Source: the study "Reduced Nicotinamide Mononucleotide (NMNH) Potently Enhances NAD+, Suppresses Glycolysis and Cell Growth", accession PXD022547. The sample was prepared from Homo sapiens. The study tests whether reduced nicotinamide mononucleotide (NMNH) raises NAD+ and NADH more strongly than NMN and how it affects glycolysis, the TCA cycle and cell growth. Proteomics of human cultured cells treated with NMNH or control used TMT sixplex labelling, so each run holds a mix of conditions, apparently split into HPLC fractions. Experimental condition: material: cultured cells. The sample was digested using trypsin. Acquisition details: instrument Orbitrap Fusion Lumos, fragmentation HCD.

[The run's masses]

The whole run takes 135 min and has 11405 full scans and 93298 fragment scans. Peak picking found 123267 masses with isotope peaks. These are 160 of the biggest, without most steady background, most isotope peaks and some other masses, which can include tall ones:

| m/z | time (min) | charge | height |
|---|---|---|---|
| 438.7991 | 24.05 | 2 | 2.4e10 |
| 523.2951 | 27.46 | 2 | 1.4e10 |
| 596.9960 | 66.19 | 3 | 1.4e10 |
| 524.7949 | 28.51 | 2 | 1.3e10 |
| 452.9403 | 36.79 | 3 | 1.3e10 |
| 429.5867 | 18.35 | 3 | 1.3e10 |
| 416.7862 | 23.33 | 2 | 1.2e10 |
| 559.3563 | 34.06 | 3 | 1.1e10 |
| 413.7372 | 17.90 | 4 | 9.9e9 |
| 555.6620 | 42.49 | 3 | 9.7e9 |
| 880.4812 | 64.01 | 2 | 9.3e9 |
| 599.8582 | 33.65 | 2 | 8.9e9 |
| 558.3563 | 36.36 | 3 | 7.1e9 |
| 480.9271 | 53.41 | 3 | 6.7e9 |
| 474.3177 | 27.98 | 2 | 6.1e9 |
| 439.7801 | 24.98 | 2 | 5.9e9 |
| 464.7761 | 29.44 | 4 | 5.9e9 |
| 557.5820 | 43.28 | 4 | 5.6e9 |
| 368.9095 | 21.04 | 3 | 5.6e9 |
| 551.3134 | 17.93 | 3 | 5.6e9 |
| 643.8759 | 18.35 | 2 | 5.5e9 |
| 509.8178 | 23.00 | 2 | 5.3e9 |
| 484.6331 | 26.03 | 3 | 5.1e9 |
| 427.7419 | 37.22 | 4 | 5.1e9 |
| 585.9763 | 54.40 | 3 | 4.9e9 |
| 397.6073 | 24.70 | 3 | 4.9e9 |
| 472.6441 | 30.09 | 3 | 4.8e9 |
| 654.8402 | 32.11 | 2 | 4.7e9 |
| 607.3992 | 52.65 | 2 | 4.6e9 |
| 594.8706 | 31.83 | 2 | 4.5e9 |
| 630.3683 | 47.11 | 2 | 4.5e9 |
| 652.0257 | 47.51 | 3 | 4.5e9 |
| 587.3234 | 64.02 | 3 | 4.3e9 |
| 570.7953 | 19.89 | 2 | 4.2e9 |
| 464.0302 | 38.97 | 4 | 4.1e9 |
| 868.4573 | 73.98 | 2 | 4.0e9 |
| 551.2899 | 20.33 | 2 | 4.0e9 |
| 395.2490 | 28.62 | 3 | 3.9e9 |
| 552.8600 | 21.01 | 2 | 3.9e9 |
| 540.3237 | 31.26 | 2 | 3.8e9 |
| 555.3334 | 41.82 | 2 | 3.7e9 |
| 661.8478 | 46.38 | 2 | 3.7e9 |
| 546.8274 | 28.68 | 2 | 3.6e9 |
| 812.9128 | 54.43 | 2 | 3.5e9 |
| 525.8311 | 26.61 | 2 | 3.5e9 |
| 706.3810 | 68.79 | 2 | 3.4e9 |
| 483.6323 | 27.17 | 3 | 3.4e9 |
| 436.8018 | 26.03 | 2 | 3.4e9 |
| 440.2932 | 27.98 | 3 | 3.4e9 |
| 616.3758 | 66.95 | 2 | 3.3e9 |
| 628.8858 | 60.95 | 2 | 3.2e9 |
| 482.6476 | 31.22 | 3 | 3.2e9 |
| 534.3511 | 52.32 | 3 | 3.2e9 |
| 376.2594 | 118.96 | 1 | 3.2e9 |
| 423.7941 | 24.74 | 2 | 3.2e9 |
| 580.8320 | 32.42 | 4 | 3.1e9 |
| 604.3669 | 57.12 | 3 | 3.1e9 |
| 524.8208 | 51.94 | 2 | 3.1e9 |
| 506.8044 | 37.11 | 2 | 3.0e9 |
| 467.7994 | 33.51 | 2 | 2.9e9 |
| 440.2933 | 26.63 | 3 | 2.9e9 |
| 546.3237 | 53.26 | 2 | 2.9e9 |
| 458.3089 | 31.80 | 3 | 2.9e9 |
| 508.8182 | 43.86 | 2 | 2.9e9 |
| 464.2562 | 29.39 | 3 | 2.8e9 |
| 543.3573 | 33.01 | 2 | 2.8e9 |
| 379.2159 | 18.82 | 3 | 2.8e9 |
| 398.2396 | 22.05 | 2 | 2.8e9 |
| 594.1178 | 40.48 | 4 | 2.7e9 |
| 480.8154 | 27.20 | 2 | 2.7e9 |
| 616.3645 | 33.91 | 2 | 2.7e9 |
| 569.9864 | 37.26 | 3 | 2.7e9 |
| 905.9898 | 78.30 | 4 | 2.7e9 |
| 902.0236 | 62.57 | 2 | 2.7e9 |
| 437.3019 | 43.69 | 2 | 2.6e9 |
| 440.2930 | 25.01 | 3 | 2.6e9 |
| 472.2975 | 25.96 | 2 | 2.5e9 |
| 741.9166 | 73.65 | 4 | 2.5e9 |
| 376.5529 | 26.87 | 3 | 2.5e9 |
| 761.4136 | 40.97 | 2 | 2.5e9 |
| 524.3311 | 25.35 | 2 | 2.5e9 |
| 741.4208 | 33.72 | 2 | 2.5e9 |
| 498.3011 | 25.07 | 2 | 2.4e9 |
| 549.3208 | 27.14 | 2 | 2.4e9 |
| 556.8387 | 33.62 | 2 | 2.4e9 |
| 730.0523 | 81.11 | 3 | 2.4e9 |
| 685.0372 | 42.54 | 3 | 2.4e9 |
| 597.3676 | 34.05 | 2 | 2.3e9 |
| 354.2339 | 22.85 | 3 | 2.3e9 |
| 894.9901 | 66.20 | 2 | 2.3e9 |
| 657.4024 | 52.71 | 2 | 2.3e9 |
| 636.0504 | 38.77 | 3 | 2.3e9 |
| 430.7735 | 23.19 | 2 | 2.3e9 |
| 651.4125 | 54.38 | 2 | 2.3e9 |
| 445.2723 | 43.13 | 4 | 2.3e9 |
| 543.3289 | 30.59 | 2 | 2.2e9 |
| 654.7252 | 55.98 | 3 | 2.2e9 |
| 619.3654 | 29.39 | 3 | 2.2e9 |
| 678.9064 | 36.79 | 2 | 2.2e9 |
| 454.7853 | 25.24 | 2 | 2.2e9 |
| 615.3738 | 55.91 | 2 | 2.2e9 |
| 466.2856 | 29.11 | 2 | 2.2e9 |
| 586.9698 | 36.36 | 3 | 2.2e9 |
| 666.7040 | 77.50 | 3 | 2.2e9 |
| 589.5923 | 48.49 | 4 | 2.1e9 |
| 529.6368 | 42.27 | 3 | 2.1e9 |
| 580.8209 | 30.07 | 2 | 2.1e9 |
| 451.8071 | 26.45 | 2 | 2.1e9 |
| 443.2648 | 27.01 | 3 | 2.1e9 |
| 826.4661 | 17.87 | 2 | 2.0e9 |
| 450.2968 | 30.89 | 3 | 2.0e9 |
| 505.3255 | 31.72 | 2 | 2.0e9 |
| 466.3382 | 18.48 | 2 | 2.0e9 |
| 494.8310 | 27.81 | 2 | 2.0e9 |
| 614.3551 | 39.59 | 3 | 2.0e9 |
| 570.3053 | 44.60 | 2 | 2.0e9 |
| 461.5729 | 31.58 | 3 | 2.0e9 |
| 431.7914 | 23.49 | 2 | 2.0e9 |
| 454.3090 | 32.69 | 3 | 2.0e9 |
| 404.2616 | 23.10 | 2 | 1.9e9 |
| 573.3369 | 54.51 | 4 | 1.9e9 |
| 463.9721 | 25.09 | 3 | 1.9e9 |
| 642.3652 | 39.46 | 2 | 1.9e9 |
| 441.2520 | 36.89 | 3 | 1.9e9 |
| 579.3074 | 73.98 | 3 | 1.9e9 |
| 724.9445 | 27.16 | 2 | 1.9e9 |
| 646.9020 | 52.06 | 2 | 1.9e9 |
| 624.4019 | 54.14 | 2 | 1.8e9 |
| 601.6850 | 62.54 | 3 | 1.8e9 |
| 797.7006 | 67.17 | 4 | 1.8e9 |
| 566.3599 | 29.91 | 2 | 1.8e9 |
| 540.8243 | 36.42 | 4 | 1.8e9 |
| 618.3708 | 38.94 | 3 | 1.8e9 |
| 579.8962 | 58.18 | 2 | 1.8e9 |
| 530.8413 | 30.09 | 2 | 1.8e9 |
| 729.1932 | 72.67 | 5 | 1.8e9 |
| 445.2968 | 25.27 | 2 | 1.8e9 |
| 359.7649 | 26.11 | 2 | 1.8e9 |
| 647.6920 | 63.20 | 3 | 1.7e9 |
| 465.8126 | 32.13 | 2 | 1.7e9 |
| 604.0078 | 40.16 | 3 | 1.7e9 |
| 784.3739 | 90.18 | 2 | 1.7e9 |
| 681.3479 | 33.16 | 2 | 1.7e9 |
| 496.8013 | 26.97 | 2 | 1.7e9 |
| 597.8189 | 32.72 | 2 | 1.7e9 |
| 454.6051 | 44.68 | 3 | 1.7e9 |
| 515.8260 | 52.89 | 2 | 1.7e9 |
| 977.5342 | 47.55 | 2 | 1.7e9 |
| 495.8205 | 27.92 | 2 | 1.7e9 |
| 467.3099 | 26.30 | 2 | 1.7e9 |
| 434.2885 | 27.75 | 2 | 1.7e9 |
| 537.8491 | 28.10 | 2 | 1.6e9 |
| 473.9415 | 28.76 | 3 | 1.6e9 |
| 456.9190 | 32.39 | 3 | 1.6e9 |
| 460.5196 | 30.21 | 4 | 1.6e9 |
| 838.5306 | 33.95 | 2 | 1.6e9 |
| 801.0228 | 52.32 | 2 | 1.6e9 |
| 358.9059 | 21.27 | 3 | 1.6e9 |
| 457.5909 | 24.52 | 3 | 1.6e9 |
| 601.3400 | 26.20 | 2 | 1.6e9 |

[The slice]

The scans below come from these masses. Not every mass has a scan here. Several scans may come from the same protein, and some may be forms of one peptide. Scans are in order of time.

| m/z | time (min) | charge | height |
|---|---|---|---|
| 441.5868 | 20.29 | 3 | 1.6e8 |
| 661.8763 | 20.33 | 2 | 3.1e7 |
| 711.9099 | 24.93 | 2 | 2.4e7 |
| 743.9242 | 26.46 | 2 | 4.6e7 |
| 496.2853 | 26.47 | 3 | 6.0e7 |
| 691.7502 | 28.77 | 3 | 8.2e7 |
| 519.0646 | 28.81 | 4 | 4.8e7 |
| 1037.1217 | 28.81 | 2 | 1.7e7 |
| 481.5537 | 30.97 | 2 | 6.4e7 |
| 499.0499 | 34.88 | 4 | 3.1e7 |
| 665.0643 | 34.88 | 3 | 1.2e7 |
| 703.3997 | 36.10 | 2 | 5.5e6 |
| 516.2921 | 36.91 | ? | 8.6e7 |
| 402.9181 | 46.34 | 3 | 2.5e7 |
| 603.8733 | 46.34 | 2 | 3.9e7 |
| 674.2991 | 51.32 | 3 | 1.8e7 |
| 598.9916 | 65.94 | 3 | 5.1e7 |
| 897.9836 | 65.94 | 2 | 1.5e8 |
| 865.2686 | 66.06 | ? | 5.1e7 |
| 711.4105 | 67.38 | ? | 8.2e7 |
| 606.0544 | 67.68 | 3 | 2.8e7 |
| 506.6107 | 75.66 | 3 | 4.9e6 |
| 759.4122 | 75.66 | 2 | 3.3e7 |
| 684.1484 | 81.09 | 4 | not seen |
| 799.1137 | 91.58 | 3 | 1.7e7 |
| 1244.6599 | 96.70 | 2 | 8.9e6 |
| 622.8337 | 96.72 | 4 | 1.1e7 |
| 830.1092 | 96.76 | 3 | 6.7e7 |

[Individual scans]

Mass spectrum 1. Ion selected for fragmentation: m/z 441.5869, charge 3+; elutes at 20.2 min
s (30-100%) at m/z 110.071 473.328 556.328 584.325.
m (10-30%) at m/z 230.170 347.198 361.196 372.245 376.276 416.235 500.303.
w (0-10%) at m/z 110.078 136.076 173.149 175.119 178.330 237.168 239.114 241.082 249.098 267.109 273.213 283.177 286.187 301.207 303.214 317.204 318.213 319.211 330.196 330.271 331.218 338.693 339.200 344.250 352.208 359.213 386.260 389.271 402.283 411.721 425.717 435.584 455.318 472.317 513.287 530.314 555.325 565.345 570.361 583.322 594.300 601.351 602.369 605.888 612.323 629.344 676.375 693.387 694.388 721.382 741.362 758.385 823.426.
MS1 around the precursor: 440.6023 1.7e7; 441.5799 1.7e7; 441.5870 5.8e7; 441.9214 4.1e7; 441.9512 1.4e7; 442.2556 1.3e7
Sequences that fit:
* (+229.16)-EGPAHEPK(+229.16) | high
From: Double-stranded RNA-specific adenosine deaminase (ADAR, P55265)
Matched peaks:
110.071,immonium H
230.170,intact tag
237.168,y(2)++
239.114,internal HE-CO
249.098,internal HE-H2O
267.109,internal HE
331.218,a(1)
359.213,b(1)
361.196,b(5)++
376.276,y(1)
416.235,b(2)
425.717,b(6)++
435.584,p-H2O+++
455.318,y(2)-H2O
473.328,y(2)
513.287,b(3)
556.328,a(4)
584.325,b(4)
602.369,y(3)
693.387,a(5)
721.382,b(5)

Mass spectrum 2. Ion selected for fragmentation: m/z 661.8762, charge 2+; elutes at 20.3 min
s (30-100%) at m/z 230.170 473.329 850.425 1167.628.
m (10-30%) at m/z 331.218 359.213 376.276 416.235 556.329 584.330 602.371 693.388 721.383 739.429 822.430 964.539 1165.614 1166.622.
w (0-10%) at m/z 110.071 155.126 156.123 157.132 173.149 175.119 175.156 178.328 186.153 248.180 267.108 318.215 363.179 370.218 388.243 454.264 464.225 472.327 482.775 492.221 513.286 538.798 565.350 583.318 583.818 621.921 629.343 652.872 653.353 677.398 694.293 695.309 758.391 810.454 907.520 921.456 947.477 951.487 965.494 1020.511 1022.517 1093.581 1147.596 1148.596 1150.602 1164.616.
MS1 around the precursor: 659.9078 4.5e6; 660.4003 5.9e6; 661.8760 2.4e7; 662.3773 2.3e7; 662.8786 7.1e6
The same neutral mass as scan 1, at another charge and at about the same time. Shared peaks include that scan's b(1), b(2), b(3), b(4), b(5), y(1), y(2) and y(3).
Sequences that fit:
* (+229.16)-EGPAHEPK(+229.16) | high
From: Double-stranded RNA-specific adenosine deaminase (ADAR, P55265)
Matched peaks:
110.071,immonium H
230.170,intact tag
267.108,internal HE
331.218,a(1)
359.213,b(1)
363.179,internal GPAH
370.218,y(4)++
376.276,y(1)
388.243,a(2)
416.235,b(2)
454.264,y(6)++
473.329,y(2)
482.775,y(7)++
513.286,b(3)
556.329,a(4)
584.330,b(4)
602.371,y(3)
652.872,p-H2O++
693.388,a(5)
721.383,b(5)
739.429,y(4)
822.430,a(6)
850.425,b(6)
907.520,y(6)
947.477,b(7)
964.539,y(7)

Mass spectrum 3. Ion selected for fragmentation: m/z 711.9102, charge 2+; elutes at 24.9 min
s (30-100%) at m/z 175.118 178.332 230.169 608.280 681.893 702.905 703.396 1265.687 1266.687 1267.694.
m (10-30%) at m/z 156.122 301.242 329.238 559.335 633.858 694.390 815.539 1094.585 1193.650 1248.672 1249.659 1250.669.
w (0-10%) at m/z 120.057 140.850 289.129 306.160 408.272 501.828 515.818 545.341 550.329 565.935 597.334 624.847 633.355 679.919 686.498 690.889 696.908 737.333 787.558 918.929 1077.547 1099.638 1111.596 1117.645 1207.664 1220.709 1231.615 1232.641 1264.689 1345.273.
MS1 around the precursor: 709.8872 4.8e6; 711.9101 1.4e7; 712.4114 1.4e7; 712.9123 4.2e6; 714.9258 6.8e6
Sequences that fit:
* (+229.16)-VK(+229.16)EAGSSMR | high
From: RRP15-like protein (RRP15, Q9Y3B9)
Matched peaks:
175.118,y(1)
230.169,intact tag
289.129,y(2)-NH3
301.242,a(1)
306.160,y(2)
329.238,b(1)
515.818,b(6)++
550.329,b(7)-H2O++
559.335,b(7)++
608.280,y(6)
624.847,b(8)++
686.498,b(2)
702.905,p-H2O++
703.396,p-NH3++
737.333,y(7)
815.539,b(3)
1077.547,y(8)-NH3
1094.585,y(8)
1099.638,b(7)-H2O
1117.645,b(7)

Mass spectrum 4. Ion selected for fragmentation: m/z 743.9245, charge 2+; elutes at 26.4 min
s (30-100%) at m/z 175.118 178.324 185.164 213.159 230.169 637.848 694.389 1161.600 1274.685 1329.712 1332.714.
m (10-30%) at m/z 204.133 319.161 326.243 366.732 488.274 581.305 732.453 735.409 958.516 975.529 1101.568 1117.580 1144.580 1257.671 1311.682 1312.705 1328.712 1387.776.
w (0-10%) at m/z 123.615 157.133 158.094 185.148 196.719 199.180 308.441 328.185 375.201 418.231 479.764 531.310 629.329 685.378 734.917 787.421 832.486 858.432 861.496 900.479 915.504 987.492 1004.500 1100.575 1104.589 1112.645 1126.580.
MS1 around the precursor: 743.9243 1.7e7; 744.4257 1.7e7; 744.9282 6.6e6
Sequences that fit:
* VLIGENEK(+229.16)AER | high
From: Double-stranded RNA-specific adenosine deaminase (ADAR, P55265)
Matched peaks:
158.094,y(1)-NH3
175.118,y(1)
185.164,a(2)
213.159,b(2)
230.169,intact tag
326.243,b(3)
375.201,y(3)
479.764,y(6)-NH3++
488.274,y(6)++
581.305,y(8)++
629.329,y(9)-NH3++
637.848,y(9)++
685.378,y(10)-H2O++
694.389,y(10)++
732.453,y(4)
734.917,p-H2O++
735.409,p-NH3++
861.496,y(5)
958.516,y(6)-NH3
975.529,y(6)
1104.589,y(7)
1112.645,b(8)
1144.580,y(8)-NH3
1161.600,y(8)
1257.671,y(9)-NH3
1274.685,y(9)
1387.776,y(10)

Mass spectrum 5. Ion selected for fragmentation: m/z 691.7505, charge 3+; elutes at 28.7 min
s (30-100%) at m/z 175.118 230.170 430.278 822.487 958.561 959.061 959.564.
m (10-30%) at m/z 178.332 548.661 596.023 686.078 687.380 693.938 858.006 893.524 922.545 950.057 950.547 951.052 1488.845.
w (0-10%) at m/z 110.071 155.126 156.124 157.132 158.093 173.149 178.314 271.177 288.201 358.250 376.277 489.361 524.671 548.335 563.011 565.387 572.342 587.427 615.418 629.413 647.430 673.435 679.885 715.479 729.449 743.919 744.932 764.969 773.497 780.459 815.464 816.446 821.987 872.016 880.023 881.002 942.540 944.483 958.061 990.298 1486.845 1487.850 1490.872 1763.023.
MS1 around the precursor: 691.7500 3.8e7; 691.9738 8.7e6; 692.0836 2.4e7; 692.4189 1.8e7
Sequences that fit:
* (+229.16)-K(+229.16)QGK(+229.16)QEAADAALR | high
From: Double-stranded RNA-specific adenosine deaminase (ADAR, P55265)
Matched peaks:
158.093,y(1)-NH3
175.118,y(1)
230.170,intact tag
271.177,y(2)-NH3
288.201,y(2)
358.250,b(2)++
430.278,y(4)
565.387,b(4)++
587.427,b(1)
629.413,b(5)++
679.885,y(11)++
686.078,p-NH3+++
687.380,y(7)
693.938,b(6)++
715.479,b(2)
729.449,b(7)++
743.919,y(12)++
764.969,b(8)++
822.487,b(9)++
858.006,b(10)++
893.524,b(11)++
944.483,y(9)
950.057,b(12)++
1486.845,y(12)
1487.850,y(12) isotope
1488.845,y(12) 2nd isotope

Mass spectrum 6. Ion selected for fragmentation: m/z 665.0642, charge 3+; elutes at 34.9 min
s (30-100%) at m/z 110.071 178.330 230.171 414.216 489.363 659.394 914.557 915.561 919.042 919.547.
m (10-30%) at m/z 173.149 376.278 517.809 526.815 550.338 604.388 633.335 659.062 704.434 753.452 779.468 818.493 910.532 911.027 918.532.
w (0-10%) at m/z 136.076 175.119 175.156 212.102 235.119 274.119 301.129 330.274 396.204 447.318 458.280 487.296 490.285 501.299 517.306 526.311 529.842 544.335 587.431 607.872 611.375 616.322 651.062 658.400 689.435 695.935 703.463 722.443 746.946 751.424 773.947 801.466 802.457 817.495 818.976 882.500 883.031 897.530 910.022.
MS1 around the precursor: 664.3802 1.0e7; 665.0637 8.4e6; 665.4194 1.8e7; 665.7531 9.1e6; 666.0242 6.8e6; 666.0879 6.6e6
Sequences that fit:
* (+229.16)-DRDK(+229.16)IQGFQAK(+229.16) | high
From: Tripartite motif-containing protein 26 (TRIM26, Q12899)
Matched peaks:
230.171,intact tag
376.278,y(1)
447.318,y(2)
487.296,b(4)++
501.299,b(2)
550.338,y(10)+++
607.872,b(6)++
616.322,b(3)
659.062,p-H2O+++
659.394,p-NH3+++
689.435,y(8)++
704.434,y(4)-H2O
722.443,y(4)
746.946,y(9)++
773.947,b(9)++
779.468,y(5)

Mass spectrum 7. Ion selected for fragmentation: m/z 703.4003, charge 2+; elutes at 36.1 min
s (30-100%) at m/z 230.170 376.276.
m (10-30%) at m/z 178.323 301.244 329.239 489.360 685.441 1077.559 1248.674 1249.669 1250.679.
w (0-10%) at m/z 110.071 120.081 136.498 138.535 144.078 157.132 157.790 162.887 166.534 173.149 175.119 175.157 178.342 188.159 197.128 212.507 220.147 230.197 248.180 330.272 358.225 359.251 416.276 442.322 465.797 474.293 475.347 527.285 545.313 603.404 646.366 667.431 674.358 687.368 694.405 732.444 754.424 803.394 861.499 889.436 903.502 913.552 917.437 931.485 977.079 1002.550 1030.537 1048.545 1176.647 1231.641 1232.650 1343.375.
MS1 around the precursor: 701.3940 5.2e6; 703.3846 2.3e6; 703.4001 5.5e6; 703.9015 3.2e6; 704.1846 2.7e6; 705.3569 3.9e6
Sequences that fit:
* (+229.16)-VSEEENLK(+229.16) | high
From: RRP15-like protein (RRP15, Q9Y3B9)
Matched peaks:
230.170,intact tag
301.244,a(1)
329.239,b(1)
359.251,y(1)-NH3
376.276,y(1)
416.276,b(2)
489.360,y(2)
545.313,b(3)
603.404,y(3)
674.358,b(4)
694.405,p-H2O++
732.444,y(4)
803.394,b(5)
861.499,y(5)
917.437,b(6)
1030.537,b(7)
1077.559,y(7)

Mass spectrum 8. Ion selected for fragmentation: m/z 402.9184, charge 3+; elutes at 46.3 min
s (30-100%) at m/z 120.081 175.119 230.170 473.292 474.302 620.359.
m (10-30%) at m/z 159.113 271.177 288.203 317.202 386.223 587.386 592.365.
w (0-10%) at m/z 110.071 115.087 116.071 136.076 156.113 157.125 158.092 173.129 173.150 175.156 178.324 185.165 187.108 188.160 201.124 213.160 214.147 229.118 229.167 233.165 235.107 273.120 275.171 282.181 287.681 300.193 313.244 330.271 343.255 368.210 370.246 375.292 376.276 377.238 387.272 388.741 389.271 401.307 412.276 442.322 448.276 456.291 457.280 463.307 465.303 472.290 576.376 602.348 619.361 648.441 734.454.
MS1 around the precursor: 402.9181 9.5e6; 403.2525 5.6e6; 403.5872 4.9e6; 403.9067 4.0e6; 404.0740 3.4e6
Sequences that fit:
* K(+229.16)DFISVLR | fairly high
From: RRP15-like protein (RRP15, Q9Y3B9)
Matched peaks:
120.081,immonium F
158.092,y(1)-NH3
159.113,internal SV-CO
173.129,internal IS-CO
175.119,y(1)
185.165,internal VL-CO
187.108,internal SV
201.124,internal IS
213.160,internal VL
230.170,intact tag
271.177,y(2)-NH3
282.181,internal ISV-H2O
288.203,y(2)
300.193,internal ISV
330.271,a(1)
370.246,y(3)-NH3
387.272,y(3)
456.291,y(4)-H2O
457.280,y(4)-NH3
473.292,b(2)
474.302,y(4)
587.386,y(5)
592.365,a(3)
602.348,b(3)-H2O
620.359,b(3)
734.454,y(6)

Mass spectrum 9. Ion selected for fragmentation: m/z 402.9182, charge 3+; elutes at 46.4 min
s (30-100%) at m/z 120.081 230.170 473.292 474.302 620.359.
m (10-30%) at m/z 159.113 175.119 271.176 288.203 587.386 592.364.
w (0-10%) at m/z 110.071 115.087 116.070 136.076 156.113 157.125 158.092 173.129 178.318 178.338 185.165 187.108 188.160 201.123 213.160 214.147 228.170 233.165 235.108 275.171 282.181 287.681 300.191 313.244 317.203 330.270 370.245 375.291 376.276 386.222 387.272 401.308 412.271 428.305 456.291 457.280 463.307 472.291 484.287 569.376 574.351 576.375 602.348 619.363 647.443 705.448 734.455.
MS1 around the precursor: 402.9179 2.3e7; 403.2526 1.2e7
The same precursor as scan 8 and at about the same time. Recurring here: that scan's b(2), b(3), y(1), y(2), y(3), y(4), y(5) and y(6).
Sequences that fit:
* K(+229.16)DFISVLR | fairly high
From: RRP15-like protein (RRP15, Q9Y3B9)
Matched peaks:
120.081,immonium F
158.092,y(1)-NH3
159.113,internal SV-CO
173.129,internal IS-CO
175.119,y(1)
185.165,internal VL-CO
187.108,internal SV
201.123,internal IS
213.160,internal VL
230.170,intact tag
271.176,y(2)-NH3
282.181,internal ISV-H2O
288.203,y(2)
300.191,internal ISV
330.270,a(1)
370.245,y(3)-NH3
387.272,y(3)
456.291,y(4)-H2O
457.280,y(4)-NH3
473.292,b(2)
474.302,y(4)
569.376,y(5)-H2O
587.386,y(5)
592.364,a(3)
602.348,b(3)-H2O
620.359,b(3)
734.455,y(6)

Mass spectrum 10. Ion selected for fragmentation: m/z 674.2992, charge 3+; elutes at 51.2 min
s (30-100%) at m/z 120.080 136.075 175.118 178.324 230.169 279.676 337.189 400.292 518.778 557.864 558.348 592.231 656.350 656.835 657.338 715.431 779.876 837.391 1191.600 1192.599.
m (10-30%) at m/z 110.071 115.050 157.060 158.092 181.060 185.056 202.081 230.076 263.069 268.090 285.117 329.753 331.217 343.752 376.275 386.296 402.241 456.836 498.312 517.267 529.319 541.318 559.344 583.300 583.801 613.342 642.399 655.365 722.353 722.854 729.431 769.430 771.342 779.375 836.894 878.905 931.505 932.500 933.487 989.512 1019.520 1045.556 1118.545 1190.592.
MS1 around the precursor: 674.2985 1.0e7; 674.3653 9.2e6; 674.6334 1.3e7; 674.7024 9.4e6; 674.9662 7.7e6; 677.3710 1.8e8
Sequences that fit: no reliable match

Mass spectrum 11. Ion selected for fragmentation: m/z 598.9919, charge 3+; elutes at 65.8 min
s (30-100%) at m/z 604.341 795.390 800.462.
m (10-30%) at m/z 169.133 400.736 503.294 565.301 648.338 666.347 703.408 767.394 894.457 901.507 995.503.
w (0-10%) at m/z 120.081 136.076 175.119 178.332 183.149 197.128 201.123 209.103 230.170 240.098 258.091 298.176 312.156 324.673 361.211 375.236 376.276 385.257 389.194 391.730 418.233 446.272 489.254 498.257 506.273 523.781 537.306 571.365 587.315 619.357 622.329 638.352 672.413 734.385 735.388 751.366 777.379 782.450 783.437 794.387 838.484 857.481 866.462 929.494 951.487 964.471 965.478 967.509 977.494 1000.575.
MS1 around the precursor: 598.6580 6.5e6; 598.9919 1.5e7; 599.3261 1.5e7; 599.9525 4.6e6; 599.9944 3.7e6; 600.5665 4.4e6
Sequences that fit:
* (+229.16)-MGFTEVTPVTGASLR | high
From: Double-stranded RNA-specific adenosine deaminase (ADAR, P55265)
Matched peaks:
120.081,immonium F
169.133,internal PV-CO
175.119,y(1)
197.128,internal PV
201.123,internal VT
230.170,intact tag
298.176,internal VTP
361.211,b(1)
375.236,y(3)
391.730,y(8)-H2O++
400.736,y(8)++
418.233,b(2)
446.272,y(4)
503.294,y(5)
537.306,a(3)
565.301,b(3)
587.315,y(6)-NH3
604.341,y(6)
638.352,a(4)
648.338,b(4)-H2O
666.347,b(4)
703.408,y(7)
767.394,a(5)
777.379,b(5)-H2O
782.450,y(8)-H2O
783.437,y(8)-NH3
795.390,b(5)
800.462,y(8)
866.462,a(6)
894.457,b(6)
901.507,y(9)
967.509,a(7)
977.494,b(7)-H2O
995.503,b(7)
1000.575,y(10)

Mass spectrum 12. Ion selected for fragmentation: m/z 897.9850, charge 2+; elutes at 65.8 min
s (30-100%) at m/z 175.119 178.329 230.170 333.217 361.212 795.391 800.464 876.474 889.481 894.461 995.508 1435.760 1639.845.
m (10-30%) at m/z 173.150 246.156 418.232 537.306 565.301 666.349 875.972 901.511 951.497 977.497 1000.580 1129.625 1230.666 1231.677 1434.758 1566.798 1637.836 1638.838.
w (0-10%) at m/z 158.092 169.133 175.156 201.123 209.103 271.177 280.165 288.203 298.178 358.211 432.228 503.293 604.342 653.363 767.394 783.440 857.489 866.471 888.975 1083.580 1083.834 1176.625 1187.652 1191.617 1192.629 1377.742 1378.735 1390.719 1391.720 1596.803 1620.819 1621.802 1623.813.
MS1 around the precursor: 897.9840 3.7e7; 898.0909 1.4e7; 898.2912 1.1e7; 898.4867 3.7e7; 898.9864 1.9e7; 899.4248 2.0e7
Same neutral mass as scan 11, at another charge and at about the same time. Shared peaks include that scan's b(6), b(7), y(1), y(5), y(6), y(8), y(9) and y(10).
Sequences that fit:
* (+229.16)-MGFTEVTPVTGASLR | high
From: Double-stranded RNA-specific adenosine deaminase (ADAR, P55265)
Matched peaks:
158.092,y(1)-NH3
175.119,y(1)
201.123,internal VT
230.170,intact tag
271.177,y(2)-NH3
280.165,internal VTP-H2O
288.203,y(2)
298.178,internal VTP
333.217,a(1)
358.211,y(3)-NH3
361.212,b(1)
418.232,b(2)
503.293,y(5)
537.306,a(3)
565.301,b(3)
604.342,y(6)
666.349,b(4)
767.394,a(5)
783.440,y(8)-NH3
795.391,b(5)
800.464,y(8)
866.471,a(6)
888.975,p-H2O++
894.461,b(6)
901.511,y(9)
977.497,b(7)-H2O
995.508,b(7)
1000.580,y(10)
1129.625,y(11)
1230.666,y(12)
1231.677,y(12) isotope
1377.742,y(13)
1378.735,y(13) isotope
1434.758,y(14)

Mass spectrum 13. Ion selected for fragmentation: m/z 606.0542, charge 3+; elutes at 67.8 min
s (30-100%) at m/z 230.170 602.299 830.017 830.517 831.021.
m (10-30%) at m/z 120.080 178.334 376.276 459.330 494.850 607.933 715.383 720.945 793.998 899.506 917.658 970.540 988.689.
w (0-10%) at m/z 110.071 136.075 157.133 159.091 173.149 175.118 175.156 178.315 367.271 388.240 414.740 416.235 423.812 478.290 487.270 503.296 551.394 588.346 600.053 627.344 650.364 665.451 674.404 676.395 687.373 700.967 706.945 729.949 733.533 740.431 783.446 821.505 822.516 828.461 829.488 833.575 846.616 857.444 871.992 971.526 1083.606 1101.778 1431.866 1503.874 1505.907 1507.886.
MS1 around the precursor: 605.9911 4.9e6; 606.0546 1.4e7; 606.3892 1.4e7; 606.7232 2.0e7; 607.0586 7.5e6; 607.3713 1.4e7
Sequences that fit:
* (+229.16)-GEADILAALK(+229.16)K(+229.16) | high
From: Tripartite motif-containing protein 26 (TRIM26, Q12899)
Matched peaks:
230.170,intact tag
367.271,y(2)++
376.276,y(1)
388.240,a(2)
416.235,b(2)
423.812,y(3)++
459.330,y(4)++
487.270,b(3)
494.850,y(5)++
551.394,y(6)++
600.053,p-H2O+++
602.299,b(4)
607.933,y(7)++
665.451,y(8)++
700.967,y(9)++
715.383,b(5)
720.945,b(10)++
733.533,y(2)
828.461,b(6)
846.616,y(3)
899.506,b(7)
917.658,y(4)
970.540,b(8)
988.689,y(5)
1101.778,y(6)

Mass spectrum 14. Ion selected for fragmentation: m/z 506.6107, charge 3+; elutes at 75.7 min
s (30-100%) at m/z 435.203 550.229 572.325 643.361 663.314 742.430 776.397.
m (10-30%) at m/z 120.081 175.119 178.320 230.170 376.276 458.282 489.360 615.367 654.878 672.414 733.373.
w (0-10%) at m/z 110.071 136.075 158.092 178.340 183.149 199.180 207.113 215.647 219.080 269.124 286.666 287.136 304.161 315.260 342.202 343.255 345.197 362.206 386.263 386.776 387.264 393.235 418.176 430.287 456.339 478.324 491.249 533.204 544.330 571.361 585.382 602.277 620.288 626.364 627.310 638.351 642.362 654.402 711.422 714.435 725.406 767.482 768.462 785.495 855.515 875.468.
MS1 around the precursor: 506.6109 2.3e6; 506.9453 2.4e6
Sequences that fit:
* (+229.16)-DINAVLIDMER | high
From: Double-stranded RNA-specific adenosine deaminase (ADAR, P55265)
Matched peaks:
158.092,y(1)-NH3
175.119,y(1)
230.170,intact tag
287.136,y(2)-NH3
304.161,y(2)
342.202,internal LID
345.197,b(1)
418.176,y(3)-NH3
430.287,a(2)
435.203,y(3)
458.282,b(2)
533.204,y(4)-NH3
544.330,a(3)
550.229,y(4)
572.325,b(3)
615.367,a(4)
643.361,b(4)
663.314,y(5)
714.435,a(5)
725.406,b(5)-NH3
742.430,b(5)
776.397,y(6)
855.515,b(6)
875.468,y(7)

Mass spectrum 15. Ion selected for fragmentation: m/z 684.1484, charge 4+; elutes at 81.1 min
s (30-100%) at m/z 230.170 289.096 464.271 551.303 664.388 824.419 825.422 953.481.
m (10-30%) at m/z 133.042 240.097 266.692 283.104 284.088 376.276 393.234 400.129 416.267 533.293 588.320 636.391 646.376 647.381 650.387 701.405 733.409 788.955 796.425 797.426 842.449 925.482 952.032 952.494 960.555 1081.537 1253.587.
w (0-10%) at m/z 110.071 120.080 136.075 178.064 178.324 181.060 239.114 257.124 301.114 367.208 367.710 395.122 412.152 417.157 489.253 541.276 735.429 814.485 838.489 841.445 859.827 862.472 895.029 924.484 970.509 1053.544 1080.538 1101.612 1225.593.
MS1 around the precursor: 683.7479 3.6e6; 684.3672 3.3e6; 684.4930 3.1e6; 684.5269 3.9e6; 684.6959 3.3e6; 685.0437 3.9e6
Sequences that fit:
* (+229.16)-GSDVIIMLVGN(+0.98)K(+229.16)TDLADK(+229.16)R | medium
From: Ras-related protein Rab-6A (RAB6A, P20340) (or a close relative), if the peptide is right
Matched peaks:
230.170,intact tag
266.692,y(2)++
416.267,y(5)++
489.253,b(3)
588.320,b(4)
701.405,b(5)
788.955,y(10)++
814.485,b(6)
838.489,y(11)++
895.029,y(12)++
952.032,b(14)++
960.555,y(13)++
1101.612,b(17)++

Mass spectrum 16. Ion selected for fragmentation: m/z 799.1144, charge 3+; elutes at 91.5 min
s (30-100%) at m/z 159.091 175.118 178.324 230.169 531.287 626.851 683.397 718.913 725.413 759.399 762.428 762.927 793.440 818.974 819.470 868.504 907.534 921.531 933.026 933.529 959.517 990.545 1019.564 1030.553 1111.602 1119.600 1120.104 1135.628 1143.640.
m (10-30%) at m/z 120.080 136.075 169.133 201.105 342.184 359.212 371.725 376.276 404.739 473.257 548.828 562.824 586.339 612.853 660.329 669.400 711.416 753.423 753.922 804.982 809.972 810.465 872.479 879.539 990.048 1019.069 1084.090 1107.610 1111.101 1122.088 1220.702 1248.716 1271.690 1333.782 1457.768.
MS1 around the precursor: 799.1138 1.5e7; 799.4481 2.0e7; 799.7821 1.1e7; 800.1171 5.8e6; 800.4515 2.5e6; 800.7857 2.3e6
Sequences that fit:
* (+229.16)-ENIRPVWQLASLVENIER | high
From: Tripartite motif-containing protein 26 (TRIM26, Q12899)
Matched peaks:
159.091,immonium W
175.118,y(1)
230.169,intact tag
359.212,b(1)
371.725,b(4)++
473.257,b(2)
531.287,y(4)
562.824,b(7)++
586.339,b(3)
626.851,b(8)++
660.329,y(5)
683.397,b(9)++
718.913,b(10)++
725.413,b(4)-NH3
753.423,b(11)-H2O++
753.922,b(11)-NH3++
759.399,y(6)
762.428,b(11)++
762.927,b(11)++ isotope
793.440,p-NH3+++
809.972,b(12)-H2O++
810.465,b(12)-NH3++
818.974,b(12)++
819.470,b(12)++ isotope
868.504,b(13)++
872.479,y(7)
921.531,b(6)-NH3
933.026,b(14)++
933.529,b(14)++ isotope
959.517,y(8)
990.048,b(15)++
1019.069,y(17)++
1030.553,y(9)
1107.610,b(7)-NH3
1111.101,b(17)++
1111.602,b(17)++ isotope
1143.640,y(10)
1271.690,y(11)
1457.768,y(12)

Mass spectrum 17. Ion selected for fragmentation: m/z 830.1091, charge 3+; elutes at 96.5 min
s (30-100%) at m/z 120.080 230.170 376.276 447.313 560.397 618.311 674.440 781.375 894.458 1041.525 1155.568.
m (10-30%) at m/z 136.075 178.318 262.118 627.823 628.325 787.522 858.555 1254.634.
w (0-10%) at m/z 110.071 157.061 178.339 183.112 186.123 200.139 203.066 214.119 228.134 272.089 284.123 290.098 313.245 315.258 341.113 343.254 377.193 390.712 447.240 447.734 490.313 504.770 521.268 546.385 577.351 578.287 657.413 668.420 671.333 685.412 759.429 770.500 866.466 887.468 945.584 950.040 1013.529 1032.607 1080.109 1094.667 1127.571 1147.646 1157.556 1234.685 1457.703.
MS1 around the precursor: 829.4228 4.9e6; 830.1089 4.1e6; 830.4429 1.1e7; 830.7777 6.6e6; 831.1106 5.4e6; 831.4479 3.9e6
Sequences that fit:
* (+229.16)-IC(+57.02)DYLFNVSDSSALNLAK(+229.16) | high
From: Double-stranded RNA-specific adenosine deaminase (ADAR, P55265)
Matched peaks:
120.080,immonium F
136.075,immonium Y
186.123,internal NV-CO
200.139,internal LN-CO
203.066,internal SD
214.119,internal NV
228.134,internal LN
230.170,intact tag
262.118,internal FN
272.089,internal SDS-H2O
290.098,internal SDS
315.258,a(1)
343.254,b(1)
376.276,y(1)
447.313,y(2)
560.397,y(3)
618.311,b(3)
657.413,y(4)-NH3
674.440,y(4)
770.500,y(5)-NH3
781.375,b(4)
787.522,y(5)
858.555,y(6)
866.466,a(5)
894.458,b(5)
945.584,y(7)
1013.529,a(6)
1041.525,b(6)
1127.571,a(7)
1147.646,y(9)
1155.568,b(7)
1234.685,y(10)
1254.634,b(8)

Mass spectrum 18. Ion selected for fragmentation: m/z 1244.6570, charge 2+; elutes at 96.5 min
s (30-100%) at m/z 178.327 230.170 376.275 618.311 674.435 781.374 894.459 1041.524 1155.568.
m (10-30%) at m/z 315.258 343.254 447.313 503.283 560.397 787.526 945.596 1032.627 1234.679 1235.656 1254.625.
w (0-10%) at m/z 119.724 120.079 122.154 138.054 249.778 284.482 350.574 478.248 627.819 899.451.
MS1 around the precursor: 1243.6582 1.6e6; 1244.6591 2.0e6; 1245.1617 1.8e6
Same neutral mass as scan 17, at another charge and at about the same time. Shared peaks include scan 17's b(8), y(1), y(2), y(3), y(4), y(5), y(7) and y(10).
Sequences that fit:
* (+229.16)-IC(+57.02)DYLFNVSDSSALNLAK(+229.16) | high
From: Double-stranded RNA-specific adenosine deaminase (ADAR, P55265)
Matched peaks:
120.079,immonium F
230.170,intact tag
315.258,a(1)
343.254,b(1)
376.275,y(1)
447.313,y(2)
503.283,b(2)
560.397,y(3)
618.311,b(3)
674.435,y(4)
781.374,b(4)
787.526,y(5)
894.459,b(5)
945.596,y(7)
1032.627,y(8)
1041.524,b(6)
1155.568,b(7)
1234.679,y(10)
1235.656,p-H2O++
1254.625,b(8)

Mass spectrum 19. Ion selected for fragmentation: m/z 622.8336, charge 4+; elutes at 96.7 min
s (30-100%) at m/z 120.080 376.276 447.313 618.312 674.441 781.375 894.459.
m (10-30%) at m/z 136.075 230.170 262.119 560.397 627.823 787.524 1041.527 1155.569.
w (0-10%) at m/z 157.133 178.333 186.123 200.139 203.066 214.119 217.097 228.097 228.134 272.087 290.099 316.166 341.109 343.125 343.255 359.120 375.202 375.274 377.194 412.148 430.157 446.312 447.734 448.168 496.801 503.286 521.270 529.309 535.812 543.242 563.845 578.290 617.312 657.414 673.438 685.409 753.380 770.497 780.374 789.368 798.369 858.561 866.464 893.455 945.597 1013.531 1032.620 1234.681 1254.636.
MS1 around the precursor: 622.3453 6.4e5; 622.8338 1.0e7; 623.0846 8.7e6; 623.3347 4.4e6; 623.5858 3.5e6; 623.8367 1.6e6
The same neutral mass as scan 17, at another charge and at about the same time. The peaks in common include that scan's y(1), y(2), y(3), y(4), y(5), y(6), y(7) and y(10).
Sequences that fit:
* (+229.16)-IC(+57.02)DYLFNVSDSSALNLAK(+229.16) | high
From: Double-stranded RNA-specific adenosine deaminase (ADAR, P55265)
Matched peaks:
120.080,immonium F
136.075,immonium Y
186.123,internal NV-CO
200.139,internal LN-CO
203.066,internal SD
214.119,internal NV
228.134,internal LN
230.170,intact tag
262.119,internal FN
272.087,internal SDS-H2O
290.099,internal SDS
343.255,b(1)
375.202,internal LFN
376.276,y(1)
447.313,y(2)
503.286,b(2)
560.397,y(3)
618.312,b(3)
657.414,y(4)-NH3
674.441,y(4)
753.380,a(4)
770.497,y(5)-NH3
781.375,b(4)
787.524,y(5)
858.561,y(6)
866.464,a(5)
894.459,b(5)
945.597,y(7)
1013.531,a(6)
1032.620,y(8)
1041.527,b(6)
1155.569,b(7)
1234.681,y(10)
1254.636,b(8)

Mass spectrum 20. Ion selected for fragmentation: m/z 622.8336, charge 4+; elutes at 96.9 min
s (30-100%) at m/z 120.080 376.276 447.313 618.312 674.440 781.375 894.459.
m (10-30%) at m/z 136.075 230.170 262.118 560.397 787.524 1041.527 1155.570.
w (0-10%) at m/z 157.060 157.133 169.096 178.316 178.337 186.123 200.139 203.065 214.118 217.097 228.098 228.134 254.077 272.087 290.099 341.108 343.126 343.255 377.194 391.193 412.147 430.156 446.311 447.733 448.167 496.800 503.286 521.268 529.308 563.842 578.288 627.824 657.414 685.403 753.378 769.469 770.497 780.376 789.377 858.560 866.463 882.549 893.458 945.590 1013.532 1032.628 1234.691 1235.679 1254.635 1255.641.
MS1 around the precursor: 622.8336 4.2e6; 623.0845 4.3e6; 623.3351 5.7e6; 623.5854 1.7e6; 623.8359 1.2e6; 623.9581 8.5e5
The same precursor as scan 19 and at about the same time. Recurring here: that scan's y(2), y(3), y(4), y(5), y(6), y(7), y(8) and y(10).
Sequences that fit:
* (+229.16)-IC(+57.02)DYLFNVSDSSALNLAK(+229.16) | high
From: Double-stranded RNA-specific adenosine deaminase (ADAR, P55265)
Matched peaks:
120.080,immonium F
136.075,immonium Y
186.123,internal NV-CO
200.139,internal LN-CO
203.065,internal SD
214.118,internal NV
228.134,internal LN
230.170,intact tag
262.118,internal FN
272.087,internal SDS-H2O
290.099,internal SDS
343.255,b(1)
376.276,y(1)
447.313,y(2)
503.286,b(2)
560.397,y(3)
618.312,b(3)
657.414,y(4)-NH3
674.440,y(4)
753.378,a(4)
770.497,y(5)-NH3
781.375,b(4)
787.524,y(5)
858.560,y(6)
866.463,a(5)
894.459,b(5)
945.590,y(7)
1013.532,a(6)
1032.628,y(8)
1041.527,b(6)
1155.570,b(7)
1234.691,y(10)
1254.635,b(8)
1255.641,b(8) isotope

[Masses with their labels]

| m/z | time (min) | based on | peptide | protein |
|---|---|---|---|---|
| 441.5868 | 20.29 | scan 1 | (+229.16)-EGPAHEPK(+229.16) | ADAR |
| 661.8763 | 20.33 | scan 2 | (+229.16)-EGPAHEPK(+229.16) | ADAR |
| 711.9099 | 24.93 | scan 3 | (+229.16)-VK(+229.16)EAGSSMR | RRP15 |
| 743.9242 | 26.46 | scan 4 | VLIGENEK(+229.16)AER | ADAR |
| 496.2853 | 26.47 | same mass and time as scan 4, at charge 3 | VLIGENEK(+229.16)AER | ADAR |
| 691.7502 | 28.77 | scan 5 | (+229.16)-K(+229.16)QGK(+229.16)QEAADAALR | ADAR |
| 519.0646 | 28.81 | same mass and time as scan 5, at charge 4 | (+229.16)-K(+229.16)QGK(+229.16)QEAADAALR | ADAR |
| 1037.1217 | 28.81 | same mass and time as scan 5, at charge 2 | (+229.16)-K(+229.16)QGK(+229.16)QEAADAALR | ADAR |
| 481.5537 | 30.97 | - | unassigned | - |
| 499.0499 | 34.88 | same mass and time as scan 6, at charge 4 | (+229.16)-DRDK(+229.16)IQGFQAK(+229.16) | TRIM26 |
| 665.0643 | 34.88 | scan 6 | (+229.16)-DRDK(+229.16)IQGFQAK(+229.16) | TRIM26 |
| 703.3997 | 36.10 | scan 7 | (+229.16)-VSEEENLK(+229.16) | RRP15 |
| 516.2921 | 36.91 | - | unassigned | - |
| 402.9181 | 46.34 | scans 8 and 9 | K(+229.16)DFISVLR | RRP15 |
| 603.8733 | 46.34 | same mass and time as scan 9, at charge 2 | K(+229.16)DFISVLR | RRP15 |
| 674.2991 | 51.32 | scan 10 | unassigned | - |
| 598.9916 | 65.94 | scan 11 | (+229.16)-MGFTEVTPVTGASLR | ADAR |
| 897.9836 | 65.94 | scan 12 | (+229.16)-MGFTEVTPVTGASLR | ADAR |
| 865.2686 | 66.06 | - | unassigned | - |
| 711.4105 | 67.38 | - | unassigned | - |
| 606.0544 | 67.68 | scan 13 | (+229.16)-GEADILAALK(+229.16)K(+229.16) | TRIM26 |
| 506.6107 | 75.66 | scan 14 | (+229.16)-DINAVLIDMER | ADAR |
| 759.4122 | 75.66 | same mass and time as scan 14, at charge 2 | (+229.16)-DINAVLIDMER | ADAR |
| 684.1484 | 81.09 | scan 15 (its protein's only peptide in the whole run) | (+229.16)-GSDVIIMLVGN(+0.98)K(+229.16)TDLADK(+229.16)R (uncertain) | RAB6A (or a close relative), if the peptide is right (rests on one peptide) |
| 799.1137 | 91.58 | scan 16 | (+229.16)-ENIRPVWQLASLVENIER | TRIM26 |
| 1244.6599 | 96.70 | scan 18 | (+229.16)-IC(+57.02)DYLFNVSDSSALNLAK(+229.16) | ADAR |
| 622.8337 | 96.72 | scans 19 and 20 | (+229.16)-IC(+57.02)DYLFNVSDSSALNLAK(+229.16) | ADAR |
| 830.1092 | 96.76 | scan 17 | (+229.16)-IC(+57.02)DYLFNVSDSSALNLAK(+229.16) | ADAR |

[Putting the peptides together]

- Scans 1, 2, 4, 5, 11, 12, 14, 17, 18, 19 and 20: 6 peptides of Double-stranded RNA-specific adenosine deaminase (ADAR, P55265). These scans cover residues 303-320, 329-339, 638-645 and 778-816 of its 1226 residues.
- Scans 3, 7, 8 and 9: 3 peptides of RRP15-like protein (RRP15, Q9Y3B9). These scans cover residues 10-17, 188-196 and 208-215 of its 282 residues.
- Scans 6, 13 and 16: 3 peptides of Tripartite motif-containing protein 26 (TRIM26, Q12899). These scans cover residues 63-80 and 159-180 of its 539 residues.